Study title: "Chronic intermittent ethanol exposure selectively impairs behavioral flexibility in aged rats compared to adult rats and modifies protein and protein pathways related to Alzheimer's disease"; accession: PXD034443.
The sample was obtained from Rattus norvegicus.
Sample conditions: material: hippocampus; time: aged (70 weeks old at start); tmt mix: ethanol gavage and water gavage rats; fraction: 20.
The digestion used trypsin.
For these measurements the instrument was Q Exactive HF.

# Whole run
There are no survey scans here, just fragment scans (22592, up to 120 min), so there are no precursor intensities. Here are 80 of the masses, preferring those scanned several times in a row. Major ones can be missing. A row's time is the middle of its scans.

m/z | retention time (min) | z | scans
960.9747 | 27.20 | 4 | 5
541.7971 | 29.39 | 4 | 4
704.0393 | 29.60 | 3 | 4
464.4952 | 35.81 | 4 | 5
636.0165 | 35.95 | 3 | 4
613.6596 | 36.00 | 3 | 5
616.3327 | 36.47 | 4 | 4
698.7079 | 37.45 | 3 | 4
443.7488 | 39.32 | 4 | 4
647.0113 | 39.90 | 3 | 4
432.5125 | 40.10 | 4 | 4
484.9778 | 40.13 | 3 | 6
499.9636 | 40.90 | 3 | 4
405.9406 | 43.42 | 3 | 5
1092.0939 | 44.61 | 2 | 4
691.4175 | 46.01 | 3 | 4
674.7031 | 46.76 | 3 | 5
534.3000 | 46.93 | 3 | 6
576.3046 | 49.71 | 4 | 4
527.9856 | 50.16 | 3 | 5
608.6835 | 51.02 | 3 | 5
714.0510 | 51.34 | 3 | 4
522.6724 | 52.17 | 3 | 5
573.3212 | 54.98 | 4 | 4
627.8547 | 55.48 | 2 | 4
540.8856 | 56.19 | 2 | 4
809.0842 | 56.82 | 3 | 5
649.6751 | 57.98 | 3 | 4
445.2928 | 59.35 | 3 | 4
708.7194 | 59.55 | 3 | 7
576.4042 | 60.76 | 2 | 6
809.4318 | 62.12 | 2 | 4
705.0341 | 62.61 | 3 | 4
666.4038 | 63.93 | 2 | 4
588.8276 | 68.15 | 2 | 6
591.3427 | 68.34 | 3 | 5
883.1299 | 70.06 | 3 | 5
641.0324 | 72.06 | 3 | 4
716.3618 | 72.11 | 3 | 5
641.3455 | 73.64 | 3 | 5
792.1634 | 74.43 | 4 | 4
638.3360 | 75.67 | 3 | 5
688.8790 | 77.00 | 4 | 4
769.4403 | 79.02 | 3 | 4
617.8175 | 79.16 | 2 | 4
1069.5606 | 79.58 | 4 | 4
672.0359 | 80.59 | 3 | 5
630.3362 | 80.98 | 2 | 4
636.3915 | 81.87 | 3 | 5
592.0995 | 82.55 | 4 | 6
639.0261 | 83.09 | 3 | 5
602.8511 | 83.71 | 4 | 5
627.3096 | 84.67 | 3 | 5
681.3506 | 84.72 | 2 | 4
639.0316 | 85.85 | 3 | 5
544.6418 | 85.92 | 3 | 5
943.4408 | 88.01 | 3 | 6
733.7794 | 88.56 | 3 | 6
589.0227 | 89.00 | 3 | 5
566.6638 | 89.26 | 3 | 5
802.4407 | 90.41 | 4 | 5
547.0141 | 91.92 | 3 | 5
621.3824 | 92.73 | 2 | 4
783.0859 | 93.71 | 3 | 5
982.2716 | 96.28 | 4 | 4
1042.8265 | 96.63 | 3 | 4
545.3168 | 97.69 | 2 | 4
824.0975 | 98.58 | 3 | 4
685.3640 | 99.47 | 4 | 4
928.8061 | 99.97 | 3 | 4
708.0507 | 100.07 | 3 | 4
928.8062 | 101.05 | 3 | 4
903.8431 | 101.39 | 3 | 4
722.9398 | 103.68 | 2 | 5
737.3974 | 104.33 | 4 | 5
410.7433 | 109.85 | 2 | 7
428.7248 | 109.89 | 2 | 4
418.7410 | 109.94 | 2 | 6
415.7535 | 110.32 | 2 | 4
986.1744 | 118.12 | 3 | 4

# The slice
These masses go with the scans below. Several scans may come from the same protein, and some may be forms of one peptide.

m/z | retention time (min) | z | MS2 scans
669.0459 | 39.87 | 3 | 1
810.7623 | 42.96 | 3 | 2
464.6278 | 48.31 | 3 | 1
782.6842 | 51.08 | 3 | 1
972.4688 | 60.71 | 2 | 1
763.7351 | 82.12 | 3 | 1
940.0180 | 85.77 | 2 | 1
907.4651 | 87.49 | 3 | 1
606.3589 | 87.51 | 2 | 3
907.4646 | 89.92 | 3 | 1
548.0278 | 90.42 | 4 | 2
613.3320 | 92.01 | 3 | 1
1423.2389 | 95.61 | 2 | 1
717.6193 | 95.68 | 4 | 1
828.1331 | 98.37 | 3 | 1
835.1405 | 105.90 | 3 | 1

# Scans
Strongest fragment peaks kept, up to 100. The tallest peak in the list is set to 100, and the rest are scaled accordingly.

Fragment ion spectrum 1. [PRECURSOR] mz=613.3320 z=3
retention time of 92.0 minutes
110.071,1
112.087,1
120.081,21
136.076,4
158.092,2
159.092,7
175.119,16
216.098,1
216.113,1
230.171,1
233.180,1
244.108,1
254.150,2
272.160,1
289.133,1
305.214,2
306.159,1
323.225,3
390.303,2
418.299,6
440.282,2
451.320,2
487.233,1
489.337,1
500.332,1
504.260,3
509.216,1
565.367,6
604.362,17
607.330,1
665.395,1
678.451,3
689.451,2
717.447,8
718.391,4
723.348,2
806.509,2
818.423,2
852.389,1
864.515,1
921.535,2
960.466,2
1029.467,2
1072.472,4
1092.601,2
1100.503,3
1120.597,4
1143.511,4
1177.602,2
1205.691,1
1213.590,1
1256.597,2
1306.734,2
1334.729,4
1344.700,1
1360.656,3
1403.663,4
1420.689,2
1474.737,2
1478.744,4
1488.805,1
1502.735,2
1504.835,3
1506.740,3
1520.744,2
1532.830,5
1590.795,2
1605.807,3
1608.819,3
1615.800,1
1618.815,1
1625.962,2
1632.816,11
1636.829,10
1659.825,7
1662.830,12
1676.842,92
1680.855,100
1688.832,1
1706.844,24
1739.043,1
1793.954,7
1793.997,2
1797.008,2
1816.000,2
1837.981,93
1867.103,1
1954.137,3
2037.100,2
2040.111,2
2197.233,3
Explained peaks: {"175.119": "y1", "306.159": "y2", "504.260": "y4", "718.391": "y6", "1420.689": "y12", "418.299": "b1", "565.367": "b2", "678.451": "b3", "806.509": "b5", "1120.597": "b7", "1334.729": "b9", "1532.830": "b11", "158.092": "y1-NH3", "289.133": "y2-NH3", "487.233": "y4-NH3", "852.389": "y7-NH3", "1072.472": "y9-NH3", "1143.511": "y10-NH3", "1256.597": "y11-NH3", "1403.663": "y12-NH3", "390.303": "a1", "1092.601": "a7", "1306.734": "a9", "1504.835": "a11", "607.330": "p-H2O+++", "1837.981": "p", "112.087": "Imm-R-NH3", "120.081": "Imm-F", "136.076": "Imm-Y", "305.214": "whole tag"}
Rank 1: [+304.2071]-LFLAGYELTPTMR with a sodium ion in place of a proton (+21.982 Da) (unlocalised) [90%]

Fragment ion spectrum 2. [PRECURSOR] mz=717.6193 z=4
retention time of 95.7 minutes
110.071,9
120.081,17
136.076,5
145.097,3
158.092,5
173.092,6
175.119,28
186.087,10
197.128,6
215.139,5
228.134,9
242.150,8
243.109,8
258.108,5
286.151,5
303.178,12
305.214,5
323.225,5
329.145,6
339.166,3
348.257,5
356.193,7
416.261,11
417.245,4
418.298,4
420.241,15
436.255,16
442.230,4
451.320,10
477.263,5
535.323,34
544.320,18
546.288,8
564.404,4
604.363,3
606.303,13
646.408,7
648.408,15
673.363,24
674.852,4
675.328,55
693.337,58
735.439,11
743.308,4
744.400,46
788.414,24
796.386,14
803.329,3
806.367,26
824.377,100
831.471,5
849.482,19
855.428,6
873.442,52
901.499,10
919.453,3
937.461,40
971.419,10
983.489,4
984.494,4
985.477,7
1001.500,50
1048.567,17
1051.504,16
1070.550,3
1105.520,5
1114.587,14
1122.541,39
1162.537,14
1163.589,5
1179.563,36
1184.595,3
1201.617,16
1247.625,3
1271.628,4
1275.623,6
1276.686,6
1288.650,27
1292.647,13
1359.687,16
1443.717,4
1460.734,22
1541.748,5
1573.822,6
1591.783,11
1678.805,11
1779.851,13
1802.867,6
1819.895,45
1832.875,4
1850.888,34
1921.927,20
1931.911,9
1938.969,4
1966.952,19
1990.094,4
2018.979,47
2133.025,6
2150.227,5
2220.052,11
Explained peaks: {"175.119": "y1", "417.245": "y3", "546.288": "y4", "675.328": "y5", "788.414": "y6", "901.499": "y7", "1048.567": "y8", "1163.589": "y9", "1276.686": "y10", "1541.748": "y12", "1678.805": "y13", "1779.851": "y14", "1850.888": "y15", "1921.927": "y16", "2018.979": "y17", "2133.025": "y18", "2220.052": "y19", "436.255": "b1", "535.323": "b2", "648.408": "b3", "735.439": "b4", "849.482": "b5", "1591.783": "b12", "1819.895": "b14", "1966.952": "b15", "158.092": "y1-NH3", "286.151": "y2-H2O", "1832.875": "y15-H2O", "831.471": "b5-H2O", "1802.867": "b14-NH3", "1938.969": "a15", "606.303": "internal PAATHQ", "110.071": "Imm-H", "120.081": "Imm-F", "305.214": "whole tag"}
Rank 1: [+304.2071]-MVISNPAATHQDIDFLIEEIER with a sodium ion in place of a proton (+21.982 Da) (unlocalised) [90%]

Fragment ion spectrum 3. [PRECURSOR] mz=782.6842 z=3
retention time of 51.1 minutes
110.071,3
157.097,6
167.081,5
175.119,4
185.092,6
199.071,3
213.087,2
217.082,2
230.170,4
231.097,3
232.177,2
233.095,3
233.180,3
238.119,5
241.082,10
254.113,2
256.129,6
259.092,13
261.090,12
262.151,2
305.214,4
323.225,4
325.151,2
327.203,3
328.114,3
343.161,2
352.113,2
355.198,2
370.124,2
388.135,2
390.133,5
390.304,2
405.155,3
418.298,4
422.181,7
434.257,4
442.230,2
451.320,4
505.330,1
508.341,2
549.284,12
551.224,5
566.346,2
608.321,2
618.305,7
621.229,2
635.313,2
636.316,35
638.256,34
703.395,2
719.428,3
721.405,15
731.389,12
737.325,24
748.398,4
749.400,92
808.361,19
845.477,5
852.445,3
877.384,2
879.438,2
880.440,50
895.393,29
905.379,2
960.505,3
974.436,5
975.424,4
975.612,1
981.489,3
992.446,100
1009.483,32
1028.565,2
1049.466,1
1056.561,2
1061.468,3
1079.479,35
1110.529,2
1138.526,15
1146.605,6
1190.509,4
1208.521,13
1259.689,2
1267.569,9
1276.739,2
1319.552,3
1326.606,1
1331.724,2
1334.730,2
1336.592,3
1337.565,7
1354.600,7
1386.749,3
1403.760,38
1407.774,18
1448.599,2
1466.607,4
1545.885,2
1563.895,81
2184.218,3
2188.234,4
Explained peaks: {"175.119": "y1", "262.151": "y2", "422.181": "y3", "551.224": "y4", "638.256": "y5", "737.325": "y6", "808.361": "y7", "895.393": "y8", "992.446": "y9", "1079.479": "y10", "1208.521": "y11", "1337.565": "y12", "1466.607": "y13", "434.257": "b1", "549.284": "b2", "636.316": "b3", "749.400": "b4", "880.440": "b5", "1009.483": "b6", "1138.526": "b7", "1267.569": "b8", "1354.600": "b9", "405.155": "y3-NH3", "621.229": "y5-NH3", "877.384": "y8-H2O", "974.436": "y9-H2O", "975.424": "y9-NH3", "1061.468": "y10-H2O", "1190.509": "y11-H2O", "1319.552": "y12-H2O", "1448.599": "y13-H2O", "618.305": "b3-H2O", "731.389": "b4-H2O", "1336.592": "b9-H2O", "608.321": "a3", "721.405": "a4", "852.445": "a5", "981.489": "a6", "1110.529": "a7", "1326.606": "a9", "157.097": "internal SP-CO", "167.081": "internal SP-H2O", "185.092": "internal SP", "199.071": "internal ES-H2O", "217.082": "internal ES", "231.097": "internal EE-CO", "233.095": "internal ME-CO", "238.119": "internal PSA-H2O", "241.082": "internal EE-H2O", "256.129": "internal PSA", "259.092": "internal EE", "261.090": "internal ME", "343.161": "internal SPSA", "355.198": "internal PSAV", "370.124": "internal EEE-H2O", "388.135": "internal EEE", "390.133": "internal MEE", "442.230": "internal PSAVS", "305.214": "whole tag"}
Rank 1: [+304.2071]-EDSIMEEESPSAVSEC[+57.0215]SR [99%]

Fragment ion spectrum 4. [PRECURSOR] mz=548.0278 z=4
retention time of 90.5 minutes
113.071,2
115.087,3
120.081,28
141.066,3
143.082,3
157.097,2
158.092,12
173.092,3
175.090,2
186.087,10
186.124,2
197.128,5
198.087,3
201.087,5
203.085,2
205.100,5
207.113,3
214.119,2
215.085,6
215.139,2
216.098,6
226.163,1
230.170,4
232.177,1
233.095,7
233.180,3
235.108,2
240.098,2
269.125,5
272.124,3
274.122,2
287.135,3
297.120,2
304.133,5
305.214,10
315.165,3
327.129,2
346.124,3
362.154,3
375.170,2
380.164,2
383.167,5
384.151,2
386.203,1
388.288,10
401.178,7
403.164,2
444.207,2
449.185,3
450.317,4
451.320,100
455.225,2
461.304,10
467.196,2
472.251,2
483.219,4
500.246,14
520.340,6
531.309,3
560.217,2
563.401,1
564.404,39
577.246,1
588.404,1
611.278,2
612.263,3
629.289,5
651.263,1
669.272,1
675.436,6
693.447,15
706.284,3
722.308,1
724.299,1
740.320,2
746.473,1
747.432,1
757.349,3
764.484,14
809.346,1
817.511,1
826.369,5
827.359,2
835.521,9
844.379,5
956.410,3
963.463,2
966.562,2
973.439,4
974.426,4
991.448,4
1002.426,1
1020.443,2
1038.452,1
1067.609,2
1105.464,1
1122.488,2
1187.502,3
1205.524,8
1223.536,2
Explained peaks: {"451.320": "y1", "226.163": "y1++", "564.404": "y2", "693.447": "y3", "764.484": "y4", "835.521": "y5", "966.562": "y6", "1067.609": "y7", "186.087": "b2", "287.135": "b3", "401.178": "b4", "500.246": "b5", "629.289": "b6", "757.349": "b7", "844.379": "b8", "991.448": "b9", "1122.488": "b10", "1223.536": "b11", "675.436": "y3-H2O", "746.473": "y4-H2O", "817.511": "y5-H2O", "269.125": "b3-H2O", "383.167": "b4-H2O", "384.151": "b4-NH3", "483.219": "b5-NH3", "611.278": "b6-H2O", "612.263": "b6-NH3", "740.320": "b7-NH3", "826.369": "b8-H2O", "827.359": "b8-NH3", "973.439": "b9-H2O", "974.426": "b9-NH3", "1105.464": "b10-NH3", "1205.524": "b11-H2O", "158.092": "a2", "472.251": "a5", "115.087": "internal AA-CO", "143.082": "internal AA", "173.092": "internal AT", "175.090": "internal MA-CO", "186.124": "internal NV-CO", "198.087": "internal TN-H2O", "201.087": "internal AE", "203.085": "internal MA", "205.100": "internal MT-CO", "207.113": "internal SF-CO", "214.119": "internal NV", "215.085": "internal MT-H2O", "216.098": "internal TN", "233.095": "internal MT", "235.108": "internal SF", "272.124": "internal AAE", "274.122": "internal MAA", "304.133": "internal TMA", "315.165": "internal TNV", "362.154": "internal FMT-H2O", "375.170": "internal TMAA", "380.164": "internal FMT", "386.203": "internal ATNV", "403.164": "internal MAAE", "444.207": "internal TNVE", "467.196": "internal SFMT", "120.081": "Imm-F", "305.214": "whole tag"}
Rank 1: NATNVEQSFMTMAAEIK[+304.2071] [99%]

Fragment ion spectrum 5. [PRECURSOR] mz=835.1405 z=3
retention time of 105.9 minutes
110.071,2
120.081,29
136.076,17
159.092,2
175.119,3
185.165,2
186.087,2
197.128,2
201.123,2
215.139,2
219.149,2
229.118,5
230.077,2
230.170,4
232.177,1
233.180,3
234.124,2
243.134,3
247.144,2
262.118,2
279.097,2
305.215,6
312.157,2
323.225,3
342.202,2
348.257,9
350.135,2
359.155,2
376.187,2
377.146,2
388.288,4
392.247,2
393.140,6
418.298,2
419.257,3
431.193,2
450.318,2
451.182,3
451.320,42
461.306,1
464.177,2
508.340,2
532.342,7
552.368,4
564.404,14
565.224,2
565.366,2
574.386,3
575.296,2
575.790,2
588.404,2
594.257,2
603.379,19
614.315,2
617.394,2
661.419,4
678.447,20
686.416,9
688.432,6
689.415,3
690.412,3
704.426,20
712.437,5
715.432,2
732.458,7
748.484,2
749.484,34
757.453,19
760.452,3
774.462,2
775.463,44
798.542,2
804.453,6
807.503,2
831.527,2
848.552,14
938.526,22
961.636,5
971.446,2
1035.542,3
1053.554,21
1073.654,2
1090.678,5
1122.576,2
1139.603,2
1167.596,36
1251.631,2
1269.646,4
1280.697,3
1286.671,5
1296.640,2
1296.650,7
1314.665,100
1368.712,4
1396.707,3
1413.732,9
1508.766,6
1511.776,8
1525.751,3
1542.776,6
Explained peaks: {"451.320": "y1", "564.404": "y2", "678.447": "y3", "749.484": "y4", "848.552": "y5", "961.636": "y6", "1090.678": "y7", "419.257": "b1", "532.342": "b2", "603.379": "b3", "704.426": "b4", "775.463": "b5", "938.526": "b6", "1053.554": "b7", "1167.596": "b8", "1314.665": "b9", "1413.732": "b10", "1542.776": "b11", "661.419": "y3-NH3", "732.458": "y4-NH3", "831.527": "y5-NH3", "1073.654": "y7-NH3", "686.416": "b4-H2O", "757.453": "b5-H2O", "1035.542": "b7-H2O", "1296.650": "b9-H2O", "1396.707": "b10-NH3", "1525.751": "b11-NH3", "1139.603": "a8", "1286.671": "a9", "186.087": "internal AN", "201.123": "internal VE-CO", "215.139": "internal EL-CO", "219.149": "internal FV-CO", "229.118": "internal VE", "230.077": "internal DN", "234.124": "internal NF-CO", "243.134": "internal EL", "247.144": "internal FV", "262.118": "internal NF", "279.097": "internal YD", "342.202": "internal VEL", "350.135": "internal AYD", "376.187": "internal FVE", "377.146": "internal DNF", "393.140": "internal YDN", "451.182": "internal TAYD", "464.177": "internal AYDN", "120.081": "Imm-F", "136.076": "Imm-Y", "305.215": "whole tag"}
Rank 1: [+304.2071]-NLATAYDNFVELVANLK[+304.2071] [99%]

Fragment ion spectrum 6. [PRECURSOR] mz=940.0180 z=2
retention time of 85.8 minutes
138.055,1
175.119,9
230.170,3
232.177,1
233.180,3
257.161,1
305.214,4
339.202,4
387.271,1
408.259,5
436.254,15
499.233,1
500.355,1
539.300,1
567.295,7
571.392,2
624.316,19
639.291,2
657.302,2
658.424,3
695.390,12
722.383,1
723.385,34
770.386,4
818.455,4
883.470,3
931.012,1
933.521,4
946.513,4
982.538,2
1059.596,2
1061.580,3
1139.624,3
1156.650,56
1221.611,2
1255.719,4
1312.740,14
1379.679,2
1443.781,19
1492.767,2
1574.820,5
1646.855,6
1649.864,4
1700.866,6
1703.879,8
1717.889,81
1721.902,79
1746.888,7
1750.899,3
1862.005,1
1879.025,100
Explained peaks: {"175.119": "y1", "387.271": "y3", "500.355": "y4", "571.392": "y5", "658.424": "y6", "818.455": "y7", "946.513": "y8", "1059.596": "y9", "1156.650": "y10", "1255.719": "y11", "1312.740": "y12", "1443.781": "y13", "436.254": "b1", "567.295": "b2", "624.316": "b3", "723.385": "b4", "933.521": "b6", "1061.580": "b7", "1221.611": "b8", "1379.679": "b10", "1492.767": "b11", "257.161": "y2-NH3", "1139.624": "y10-NH3", "408.259": "a1", "539.300": "a2", "695.390": "a4", "931.012": "p-H2O++", "1879.025": "p", "339.202": "internal PLQ", "499.233": "internal PLQC[+57.0215]", "657.302": "internal PLQC[+57.0215]SA", "305.214": "whole tag"}
Rank 1: [+304.2071]-MMGVPLQC[+57.0215]SALLVR [99%]

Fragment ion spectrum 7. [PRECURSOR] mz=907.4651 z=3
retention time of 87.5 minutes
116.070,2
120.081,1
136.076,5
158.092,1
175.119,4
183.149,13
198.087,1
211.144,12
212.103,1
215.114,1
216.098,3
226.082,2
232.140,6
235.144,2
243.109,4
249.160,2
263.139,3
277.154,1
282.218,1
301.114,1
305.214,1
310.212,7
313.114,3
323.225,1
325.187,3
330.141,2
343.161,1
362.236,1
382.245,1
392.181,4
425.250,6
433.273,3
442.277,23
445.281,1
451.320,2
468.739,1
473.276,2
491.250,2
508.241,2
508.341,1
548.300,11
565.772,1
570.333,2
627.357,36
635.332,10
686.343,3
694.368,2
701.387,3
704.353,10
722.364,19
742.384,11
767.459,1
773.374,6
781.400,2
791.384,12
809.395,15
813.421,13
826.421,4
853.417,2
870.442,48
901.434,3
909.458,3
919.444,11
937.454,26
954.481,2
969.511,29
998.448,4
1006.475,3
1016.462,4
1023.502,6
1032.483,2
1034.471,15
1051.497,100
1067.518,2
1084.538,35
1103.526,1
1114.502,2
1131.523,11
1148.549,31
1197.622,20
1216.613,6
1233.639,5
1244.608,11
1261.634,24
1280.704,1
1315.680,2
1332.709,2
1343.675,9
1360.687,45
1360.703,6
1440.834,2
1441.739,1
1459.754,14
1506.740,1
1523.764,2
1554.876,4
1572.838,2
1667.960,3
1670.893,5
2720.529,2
Explained peaks: {"175.119": "y1", "232.140": "y2", "442.277": "y4", "570.333": "y5", "627.357": "y6", "742.384": "y7", "813.421": "y8", "870.442": "y9", "969.511": "y10", "1084.538": "y11", "1197.622": "y12", "1360.687": "y13", "1459.754": "y14", "1572.838": "y15", "362.236": "b1", "433.273": "b2", "548.300": "b3", "635.332": "b4", "722.364": "b5", "809.395": "b6", "937.454": "b7", "1051.497": "b8", "1148.549": "b9", "1261.634": "b10", "1360.703": "b11", "1523.764": "b12", "158.092": "y1-NH3", "215.114": "y2-NH3", "425.250": "y4-NH3", "853.417": "y9-NH3", "1067.518": "y11-NH3", "1441.739": "y14-H2O", "704.353": "b5-H2O", "791.384": "b6-H2O", "919.444": "b7-H2O", "1034.471": "b8-NH3", "1131.523": "b9-NH3", "1244.608": "b10-NH3", "1343.675": "b11-NH3", "1506.740": "b12-NH3", "694.368": "a5", "781.400": "a6", "909.458": "a7", "1023.502": "a8", "1233.639": "a10", "1332.709": "a11", "183.149": "internal PL-CO", "198.087": "internal SQ-H2O", "211.144": "internal PL", "212.103": "internal NP", "216.098": "internal SQ", "235.144": "internal VY-CO", "243.109": "internal QN", "249.160": "internal YL-CO", "263.139": "internal VY", "277.154": "internal YL", "301.114": "internal DGQ", "310.212": "internal PLV", "325.187": "internal NPL", "330.141": "internal SQN", "343.161": "internal DVGA", "392.181": "internal YLD", "473.276": "internal PLVY", "491.250": "internal VYLD", "701.387": "internal PLVYLD", "136.076": "Imm-Y", "305.214": "whole tag"}
Rank 1: [+304.2071]-GAN[+0.9840]SSSQNPLVYLDVGADGQPLGR [99%]

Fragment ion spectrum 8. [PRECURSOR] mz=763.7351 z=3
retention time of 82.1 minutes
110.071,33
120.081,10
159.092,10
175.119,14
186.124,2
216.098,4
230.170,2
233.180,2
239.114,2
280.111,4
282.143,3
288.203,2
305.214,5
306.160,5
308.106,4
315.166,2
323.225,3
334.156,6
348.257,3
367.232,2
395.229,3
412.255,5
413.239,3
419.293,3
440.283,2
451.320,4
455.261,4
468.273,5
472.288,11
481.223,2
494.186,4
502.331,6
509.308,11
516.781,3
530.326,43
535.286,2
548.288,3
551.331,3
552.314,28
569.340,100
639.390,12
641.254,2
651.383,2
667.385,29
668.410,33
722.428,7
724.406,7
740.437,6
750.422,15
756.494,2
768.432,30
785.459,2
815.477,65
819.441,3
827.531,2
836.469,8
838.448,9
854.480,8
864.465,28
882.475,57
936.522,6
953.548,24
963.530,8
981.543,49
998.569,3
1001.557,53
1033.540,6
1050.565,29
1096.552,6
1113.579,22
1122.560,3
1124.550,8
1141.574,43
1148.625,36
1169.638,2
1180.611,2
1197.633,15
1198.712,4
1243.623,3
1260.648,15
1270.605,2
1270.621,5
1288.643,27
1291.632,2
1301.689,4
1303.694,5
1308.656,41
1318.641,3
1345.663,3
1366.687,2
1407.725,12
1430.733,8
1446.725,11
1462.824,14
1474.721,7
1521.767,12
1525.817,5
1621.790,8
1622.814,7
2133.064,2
Explained peaks: {"175.119": "y1", "288.203": "y2", "472.288": "y4", "569.340": "y5", "668.410": "y6", "815.477": "y7", "1001.557": "y8", "1148.625": "y9", "1308.656": "y10", "1407.725": "y11", "1521.767": "y12", "1622.814": "y13", "530.326": "b2", "667.385": "b3", "768.432": "b4", "882.475": "b5", "981.543": "b6", "1141.574": "b7", "1288.643": "b8", "1474.721": "b9", "1621.790": "b10", "455.261": "y4-NH3", "551.331": "y5-H2O", "552.314": "y5-NH3", "651.383": "y6-NH3", "1291.632": "y10-NH3", "750.422": "b4-H2O", "864.465": "b5-H2O", "963.530": "b6-H2O", "1124.550": "b7-NH3", "1270.621": "b8-H2O", "502.331": "a2", "639.390": "a3", "740.437": "a4", "854.480": "a5", "953.548": "a6", "1113.579": "a7", "1260.648": "a8", "1446.725": "a9", "216.098": "internal TN", "239.114": "internal HT", "280.111": "internal C[+57.0215]F-CO", "282.143": "internal PPS", "306.160": "internal FW-CO", "308.106": "internal C[+57.0215]F", "315.166": "internal TNV", "334.156": "internal FW", "395.229": "internal PPSL", "481.223": "internal FWF", "494.186": "internal C[+57.0215]FW", "641.254": "internal C[+57.0215]FWF", "110.071": "Imm-H", "120.081": "Imm-F", "159.092": "Imm-W", "305.214": "whole tag"}
Rank 1: [+304.2071]-PQHTNVC[+57.0215]FWFVPPSLR [99%]

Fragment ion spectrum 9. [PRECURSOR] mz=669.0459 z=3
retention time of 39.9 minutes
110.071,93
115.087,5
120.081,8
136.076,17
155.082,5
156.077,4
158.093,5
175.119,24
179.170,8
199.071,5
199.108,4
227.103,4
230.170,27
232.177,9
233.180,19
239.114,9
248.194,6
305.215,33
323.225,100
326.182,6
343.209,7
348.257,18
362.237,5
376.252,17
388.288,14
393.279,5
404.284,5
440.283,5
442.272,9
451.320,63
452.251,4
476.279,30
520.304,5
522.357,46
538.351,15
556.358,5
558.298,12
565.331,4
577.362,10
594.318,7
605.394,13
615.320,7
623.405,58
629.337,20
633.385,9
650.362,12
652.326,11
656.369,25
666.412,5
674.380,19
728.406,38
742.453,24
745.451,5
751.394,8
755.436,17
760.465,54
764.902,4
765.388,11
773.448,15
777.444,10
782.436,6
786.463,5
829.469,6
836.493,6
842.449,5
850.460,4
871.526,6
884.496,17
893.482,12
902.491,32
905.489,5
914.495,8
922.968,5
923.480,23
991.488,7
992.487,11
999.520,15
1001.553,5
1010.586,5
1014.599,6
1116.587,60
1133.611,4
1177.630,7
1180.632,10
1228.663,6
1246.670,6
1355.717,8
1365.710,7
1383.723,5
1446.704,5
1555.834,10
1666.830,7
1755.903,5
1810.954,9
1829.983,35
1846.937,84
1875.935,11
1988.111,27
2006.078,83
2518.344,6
Explained peaks: none made
Rank 1: no peptide assigned

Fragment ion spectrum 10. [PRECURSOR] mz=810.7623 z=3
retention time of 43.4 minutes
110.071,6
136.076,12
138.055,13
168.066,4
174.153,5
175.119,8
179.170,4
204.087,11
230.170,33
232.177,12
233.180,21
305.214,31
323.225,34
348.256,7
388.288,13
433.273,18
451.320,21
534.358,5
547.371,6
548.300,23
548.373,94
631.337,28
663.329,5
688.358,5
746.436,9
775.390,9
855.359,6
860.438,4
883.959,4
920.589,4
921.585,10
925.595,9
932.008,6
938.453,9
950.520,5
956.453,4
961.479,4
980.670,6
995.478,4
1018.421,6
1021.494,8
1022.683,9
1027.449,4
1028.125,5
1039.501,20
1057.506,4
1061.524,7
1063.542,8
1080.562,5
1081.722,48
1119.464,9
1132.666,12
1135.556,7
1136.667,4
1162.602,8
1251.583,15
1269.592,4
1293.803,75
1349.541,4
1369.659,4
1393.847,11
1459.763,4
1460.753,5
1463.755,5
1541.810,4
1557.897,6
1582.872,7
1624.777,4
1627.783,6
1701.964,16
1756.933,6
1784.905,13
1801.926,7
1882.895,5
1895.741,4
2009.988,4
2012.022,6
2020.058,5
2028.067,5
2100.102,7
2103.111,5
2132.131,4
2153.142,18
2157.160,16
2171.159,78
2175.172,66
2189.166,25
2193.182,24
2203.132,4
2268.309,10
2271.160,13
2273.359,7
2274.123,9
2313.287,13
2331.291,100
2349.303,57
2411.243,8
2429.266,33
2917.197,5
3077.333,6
Explained peaks: {"451.320": "y1", "548.373": "y2", "980.670": "y3", "1081.722": "y4", "1293.803": "y6", "1701.964": "y10", "433.273": "b1", "548.300": "b2", "1882.895": "b11", "950.520": "y12-H3PO4++", "631.337": "b3-H3PO4", "688.358": "b4-H3PO4", "775.390": "b5-H3PO4", "855.359": "b5-H2O", "938.453": "b6-H3PO4", "1018.421": "b6-H2O", "1039.501": "b7-H3PO4", "1119.464": "b7-H2O", "1251.583": "b9-H3PO4", "746.436": "internal PDTK[+304.2071]", "136.076": "Imm-Y", "305.214": "whole tag"}
Rank 1: [+304.2071]-QDT[+79.9663]GSYTPDTK[+304.2071]PK[+304.2071] [98%]

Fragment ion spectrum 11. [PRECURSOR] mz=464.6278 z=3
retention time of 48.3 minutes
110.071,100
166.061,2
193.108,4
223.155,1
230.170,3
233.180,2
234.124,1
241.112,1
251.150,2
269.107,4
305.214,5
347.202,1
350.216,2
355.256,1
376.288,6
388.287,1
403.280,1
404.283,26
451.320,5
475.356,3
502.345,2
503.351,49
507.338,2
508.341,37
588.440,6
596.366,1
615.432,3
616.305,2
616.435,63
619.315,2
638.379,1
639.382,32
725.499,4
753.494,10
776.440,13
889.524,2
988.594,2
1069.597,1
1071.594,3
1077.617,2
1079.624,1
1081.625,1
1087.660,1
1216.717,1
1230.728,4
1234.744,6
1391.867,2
Explained peaks: {"451.320": "y1", "508.341": "y2", "639.382": "y3", "776.440": "y4", "889.524": "y5", "988.594": "y6", "404.283": "b1", "503.351": "b2", "616.435": "b3", "753.494": "b4", "376.288": "a1", "475.356": "a2", "588.440": "a3", "725.499": "a4", "1391.867": "p", "223.155": "internal LH-CO", "241.112": "internal HM-CO", "251.150": "internal LH", "269.107": "internal HM", "350.216": "internal VLH", "110.071": "Imm-H", "305.214": "whole tag"}
Rank 1: [+304.2071]-VVLHMGK[+304.2071] [99%]

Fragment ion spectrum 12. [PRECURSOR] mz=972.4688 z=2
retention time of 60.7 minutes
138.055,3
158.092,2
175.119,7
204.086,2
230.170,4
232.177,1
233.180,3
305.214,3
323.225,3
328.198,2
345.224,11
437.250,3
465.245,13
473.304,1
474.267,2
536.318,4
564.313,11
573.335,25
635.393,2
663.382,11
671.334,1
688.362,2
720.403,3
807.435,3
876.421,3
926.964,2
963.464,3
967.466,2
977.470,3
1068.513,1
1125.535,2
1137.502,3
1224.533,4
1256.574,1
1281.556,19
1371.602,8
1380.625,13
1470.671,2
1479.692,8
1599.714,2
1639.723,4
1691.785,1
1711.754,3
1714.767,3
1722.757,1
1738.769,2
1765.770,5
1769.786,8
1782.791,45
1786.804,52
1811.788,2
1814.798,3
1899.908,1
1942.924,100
Explained peaks: {"175.119": "y1", "345.224": "y3", "474.267": "y4", "573.335": "y5", "688.362": "y6", "876.421": "y8", "977.470": "y9", "1137.502": "y10", "1224.533": "y11", "1281.556": "y12", "1380.625": "y13", "1479.692": "y14", "465.245": "b1", "564.313": "b2", "663.382": "b3", "720.403": "b4", "807.435": "b5", "967.466": "b6", "1068.513": "b7", "1125.535": "b8", "1256.574": "b9", "1371.602": "b10", "1470.671": "b11", "1599.714": "b12", "158.092": "y1-NH3", "328.198": "y3-NH3", "671.334": "y6-NH3", "437.250": "a1", "536.318": "a2", "963.464": "p-H2O++", "305.214": "whole tag"}
Rank 1: [+304.2071]-C[+57.0215]VVGSC[+57.0215]TGMDVEGLR [99%]

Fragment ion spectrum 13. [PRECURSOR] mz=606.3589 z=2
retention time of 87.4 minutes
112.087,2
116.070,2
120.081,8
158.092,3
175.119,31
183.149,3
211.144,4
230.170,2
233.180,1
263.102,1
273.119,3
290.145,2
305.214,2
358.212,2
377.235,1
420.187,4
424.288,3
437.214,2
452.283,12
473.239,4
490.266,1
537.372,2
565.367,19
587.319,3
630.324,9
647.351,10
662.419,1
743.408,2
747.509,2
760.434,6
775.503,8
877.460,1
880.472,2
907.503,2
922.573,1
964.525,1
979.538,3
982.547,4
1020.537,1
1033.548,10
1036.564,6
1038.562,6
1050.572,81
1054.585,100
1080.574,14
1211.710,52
Explained peaks: {"175.119": "y1", "290.145": "y2", "437.214": "y3", "647.351": "y5", "760.434": "y6", "452.283": "b1", "565.367": "b2", "662.419": "b3", "775.503": "b4", "922.573": "b5", "158.092": "y1-NH3", "273.119": "y2-NH3", "420.187": "y3-NH3", "630.324": "y5-NH3", "743.408": "y6-NH3", "424.288": "a1", "537.372": "a2", "747.509": "a4", "1211.710": "p", "358.212": "internal PLF", "473.239": "internal PLFD", "112.087": "Imm-R-NH3", "120.081": "Imm-F", "305.214": "whole tag"}
Rank 1: [+304.2071]-FLPLFDR [99%]

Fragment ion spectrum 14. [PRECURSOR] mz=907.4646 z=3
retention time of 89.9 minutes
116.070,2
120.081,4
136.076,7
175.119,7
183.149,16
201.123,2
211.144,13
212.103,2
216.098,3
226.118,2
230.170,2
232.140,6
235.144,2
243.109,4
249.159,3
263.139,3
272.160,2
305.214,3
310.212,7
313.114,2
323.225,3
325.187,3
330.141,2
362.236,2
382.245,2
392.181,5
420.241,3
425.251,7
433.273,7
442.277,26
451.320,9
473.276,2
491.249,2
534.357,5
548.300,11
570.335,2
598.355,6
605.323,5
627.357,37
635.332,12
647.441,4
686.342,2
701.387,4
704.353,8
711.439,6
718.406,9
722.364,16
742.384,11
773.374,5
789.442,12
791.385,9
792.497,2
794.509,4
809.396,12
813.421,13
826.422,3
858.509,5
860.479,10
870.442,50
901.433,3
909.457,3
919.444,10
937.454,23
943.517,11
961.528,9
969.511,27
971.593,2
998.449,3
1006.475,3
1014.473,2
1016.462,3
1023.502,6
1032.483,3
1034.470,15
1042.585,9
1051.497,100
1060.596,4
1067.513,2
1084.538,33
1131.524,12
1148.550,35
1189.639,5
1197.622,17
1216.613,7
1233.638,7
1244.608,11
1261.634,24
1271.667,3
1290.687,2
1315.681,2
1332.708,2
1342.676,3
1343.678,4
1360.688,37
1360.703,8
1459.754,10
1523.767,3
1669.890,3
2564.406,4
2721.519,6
Same precursor as scan 7, but 2 min later. Shared peaks include that scan's y7, y8, y9, y10, y11, y12, y13 and y14.
Explained peaks: {"175.119": "y1", "232.140": "y2", "442.277": "y4", "570.335": "y5", "627.357": "y6", "742.384": "y7", "813.421": "y8", "870.442": "y9", "969.511": "y10", "1084.538": "y11", "1197.622": "y12", "1360.688": "y13", "1459.754": "y14", "1669.890": "y16", "362.236": "b1", "433.273": "b2", "548.300": "b3", "635.332": "b4", "722.364": "b5", "809.396": "b6", "937.454": "b7", "1051.497": "b8", "1148.550": "b9", "1261.634": "b10", "1360.703": "b11", "1523.767": "b12", "425.251": "y4-NH3", "1067.513": "y11-NH3", "704.353": "b5-H2O", "791.385": "b6-H2O", "919.444": "b7-H2O", "1034.470": "b8-NH3", "1131.524": "b9-NH3", "1244.608": "b10-NH3", "1343.678": "b11-NH3", "909.457": "a7", "1023.502": "a8", "1233.638": "a10", "1332.708": "a11", "183.149": "internal PL-CO", "211.144": "internal PL", "212.103": "internal NP", "216.098": "internal SQ", "226.118": "internal QP", "235.144": "internal VY-CO", "243.109": "internal QN", "263.139": "internal VY", "310.212": "internal PLV", "325.187": "internal NPL", "330.141": "internal SQN", "392.181": "internal YLD", "473.276": "internal PLVY", "491.249": "internal VYLD", "701.387": "internal PLVYLD", "136.076": "Imm-Y", "305.214": "whole tag"}
Rank 1: [+304.2071]-GAN[+0.9840]SSSQNPLVYLDVGADGQPLGR [99%]

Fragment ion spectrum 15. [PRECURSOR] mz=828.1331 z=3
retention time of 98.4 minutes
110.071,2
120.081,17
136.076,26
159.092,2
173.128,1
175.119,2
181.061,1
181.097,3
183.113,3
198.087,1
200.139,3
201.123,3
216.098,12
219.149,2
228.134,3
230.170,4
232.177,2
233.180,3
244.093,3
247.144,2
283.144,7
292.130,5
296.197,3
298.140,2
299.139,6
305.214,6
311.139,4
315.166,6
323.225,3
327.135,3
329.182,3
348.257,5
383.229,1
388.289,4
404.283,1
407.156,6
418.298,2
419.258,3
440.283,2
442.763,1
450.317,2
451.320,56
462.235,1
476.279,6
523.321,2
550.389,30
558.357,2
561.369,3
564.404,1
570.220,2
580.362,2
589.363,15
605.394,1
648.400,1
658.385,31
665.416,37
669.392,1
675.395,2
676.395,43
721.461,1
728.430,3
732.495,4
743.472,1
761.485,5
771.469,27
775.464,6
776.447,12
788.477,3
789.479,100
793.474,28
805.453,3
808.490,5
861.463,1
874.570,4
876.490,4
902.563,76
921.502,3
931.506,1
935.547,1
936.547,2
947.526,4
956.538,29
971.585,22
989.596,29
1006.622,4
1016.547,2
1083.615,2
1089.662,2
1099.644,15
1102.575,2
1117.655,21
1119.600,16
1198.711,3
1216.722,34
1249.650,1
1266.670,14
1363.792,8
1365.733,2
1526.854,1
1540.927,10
Explained peaks: {"451.320": "y1", "550.389": "y2", "665.416": "y3", "793.474": "y4", "956.538": "y5", "1119.600": "y6", "1266.670": "y7", "1365.733": "y8", "947.526": "y13++", "419.258": "b1", "476.279": "b2", "589.363": "b3", "676.395": "b4", "789.479": "b5", "902.563": "b6", "989.596": "b7", "1117.655": "b8", "1216.722": "b9", "1363.792": "b10", "1526.854": "b11", "775.464": "y4-H2O", "776.447": "y4-NH3", "1102.575": "y6-NH3", "1249.650": "y7-NH3", "658.385": "b4-H2O", "771.469": "b5-H2O", "971.585": "b7-H2O", "1099.644": "b8-H2O", "1198.711": "b9-H2O", "561.369": "a3", "648.400": "a4", "761.485": "a5", "874.570": "a6", "1089.662": "a8", "173.128": "internal LS-CO", "183.113": "internal LS-H2O", "198.087": "internal SQ-H2O", "200.139": "internal QV-CO", "201.123": "internal LS", "216.098": "internal SQ", "219.149": "internal VF-CO", "228.134": "internal QV", "244.093": "internal QD", "247.144": "internal VF", "283.144": "internal FY-CO", "292.130": "internal YQ", "299.139": "internal YY-CO", "311.139": "internal FY", "315.166": "internal SQV", "327.135": "internal YY", "329.182": "internal ISQ", "407.156": "internal YQD", "462.235": "internal SQVF", "570.220": "internal YYQD", "120.081": "Imm-F", "136.076": "Imm-Y", "305.214": "whole tag"}
Rank 1: [+304.2071]-NGLSLISQVFYYQDVK[+304.2071] [99%]

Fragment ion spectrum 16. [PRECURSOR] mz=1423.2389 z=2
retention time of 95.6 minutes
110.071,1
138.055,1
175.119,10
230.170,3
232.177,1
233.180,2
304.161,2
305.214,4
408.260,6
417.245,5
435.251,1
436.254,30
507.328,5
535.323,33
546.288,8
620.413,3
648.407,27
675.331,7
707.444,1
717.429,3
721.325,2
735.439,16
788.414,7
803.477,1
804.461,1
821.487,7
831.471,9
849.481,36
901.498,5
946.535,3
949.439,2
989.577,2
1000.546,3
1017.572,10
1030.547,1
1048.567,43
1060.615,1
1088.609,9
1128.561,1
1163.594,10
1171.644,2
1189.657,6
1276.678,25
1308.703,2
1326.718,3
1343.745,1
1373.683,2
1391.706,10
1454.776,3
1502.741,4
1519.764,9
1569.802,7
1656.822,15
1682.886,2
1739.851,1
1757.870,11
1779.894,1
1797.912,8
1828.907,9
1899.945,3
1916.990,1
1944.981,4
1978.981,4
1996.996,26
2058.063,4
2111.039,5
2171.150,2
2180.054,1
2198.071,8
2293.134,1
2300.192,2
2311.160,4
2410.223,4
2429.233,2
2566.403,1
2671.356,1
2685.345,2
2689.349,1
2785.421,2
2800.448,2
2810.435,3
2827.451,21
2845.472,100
Relative to scan 2, this peptide measures about 21.98 Da lighter. Recurring here: scan 2's y3, y4, y5, y6, y7, y8, y9 and y10. Moved by the same mass: that scan's b12 to 1569.802, b14 to 1797.912, b15 to 1944.981, y12 to 1519.764, y13 to 1656.822.
Explained peaks: {"175.119": "y1", "304.161": "y2", "417.245": "y3", "546.288": "y4", "675.331": "y5", "788.414": "y6", "901.498": "y7", "1048.567": "y8", "1163.594": "y9", "1276.678": "y10", "1391.706": "y11", "1519.764": "y12", "1656.822": "y13", "1757.870": "y14", "1828.907": "y15", "1899.945": "y16", "1996.996": "y17", "2111.039": "y18", "2198.071": "y19", "2311.160": "y20", "2410.223": "y21", "436.254": "b1", "535.323": "b2", "648.407": "b3", "735.439": "b4", "849.481": "b5", "946.535": "b6", "1017.572": "b7", "1088.609": "b8", "1189.657": "b9", "1326.718": "b10", "1454.776": "b11", "1569.802": "b12", "1682.886": "b13", "1797.912": "b14", "1944.981": "b15", "2058.063": "b16", "2171.150": "b17", "2300.192": "b18", "2429.233": "b19", "2671.356": "b21", "1030.547": "y8-H2O", "1373.683": "y11-H2O", "1502.741": "y12-NH3", "1739.851": "y14-H2O", "1978.981": "y17-H2O", "2180.054": "y19-H2O", "2293.134": "y20-H2O", "717.429": "b4-H2O", "831.471": "b5-H2O", "1000.546": "b7-NH3", "1171.644": "b9-H2O", "1308.703": "b10-H2O", "1779.894": "b14-H2O", "408.260": "a1", "507.328": "a2", "620.413": "a3", "707.444": "a4", "821.487": "a5", "989.577": "a7", "1060.615": "a8", "1916.990": "a15", "2845.472": "p", "110.071": "Imm-H", "305.214": "whole tag"}
Rank 1: [+304.2071]-MVISNPAATHQDIDFLIEEIER [99%]

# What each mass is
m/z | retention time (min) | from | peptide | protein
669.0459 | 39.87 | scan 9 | no label | -
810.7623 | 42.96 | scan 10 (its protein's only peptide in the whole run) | [+304.2071]-QDT[+79.9663]GSYTPDTK[+304.2071]PK[+304.2071] | Mlc1 (rests on one peptide)
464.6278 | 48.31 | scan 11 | [+304.2071]-VVLHMGK[+304.2071] | Hip1r
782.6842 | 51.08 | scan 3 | [+304.2071]-EDSIMEEESPSAVSEC[+57.0215]SR | Ubr1
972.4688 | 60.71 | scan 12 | [+304.2071]-C[+57.0215]VVGSC[+57.0215]TGMDVEGLR | Plch2
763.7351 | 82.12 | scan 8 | [+304.2071]-PQHTNVC[+57.0215]FWFVPPSLR | Gad2
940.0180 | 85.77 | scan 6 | [+304.2071]-MMGVPLQC[+57.0215]SALLVR | Gad2
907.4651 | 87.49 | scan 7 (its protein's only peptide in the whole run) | [+304.2071]-GAN[+0.9840]SSSQNPLVYLDVGADGQPLGR | Ppif (rests on one peptide)
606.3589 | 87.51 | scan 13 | [+304.2071]-FLPLFDR | Hspe1
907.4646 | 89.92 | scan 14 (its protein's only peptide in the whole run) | [+304.2071]-GAN[+0.9840]SSSQNPLVYLDVGADGQPLGR | Ppif (rests on one peptide)
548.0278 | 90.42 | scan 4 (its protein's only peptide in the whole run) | NATNVEQSFMTMAAEIK[+304.2071] | Rab1A (rests on one peptide)
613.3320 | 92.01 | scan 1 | [+304.2071]-LFLAGYELTPTMR + a sodium ion in place of a proton (+21.982 Da) (site open) | Vps26b
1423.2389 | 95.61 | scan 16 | [+304.2071]-MVISNPAATHQDIDFLIEEIER | Gad2
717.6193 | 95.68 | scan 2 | [+304.2071]-MVISNPAATHQDIDFLIEEIER plus a sodium ion in place of a proton (+21.982 Da), site not determined | Gad2
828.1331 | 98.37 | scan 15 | [+304.2071]-NGLSLISQVFYYQDVK[+304.2071] | Ubr1
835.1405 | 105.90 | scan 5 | [+304.2071]-NLATAYDNFVELVANLK[+304.2071] | Pdcd6ip

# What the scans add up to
- Scans 2, 6, 8 and 16: 3 peptides of Glutamate decarboxylase 2 (Gad2, Q05683). These scans cover residues 397-410, 499-514 and 559-580 of its 585 residues.
- Scans 3 and 15: 2 peptides of E3 ubiquitin-protein ligase (Ubr1, D5MTG9). These scans cover residues 667-682 and 1065-1082 of its 1757 residues.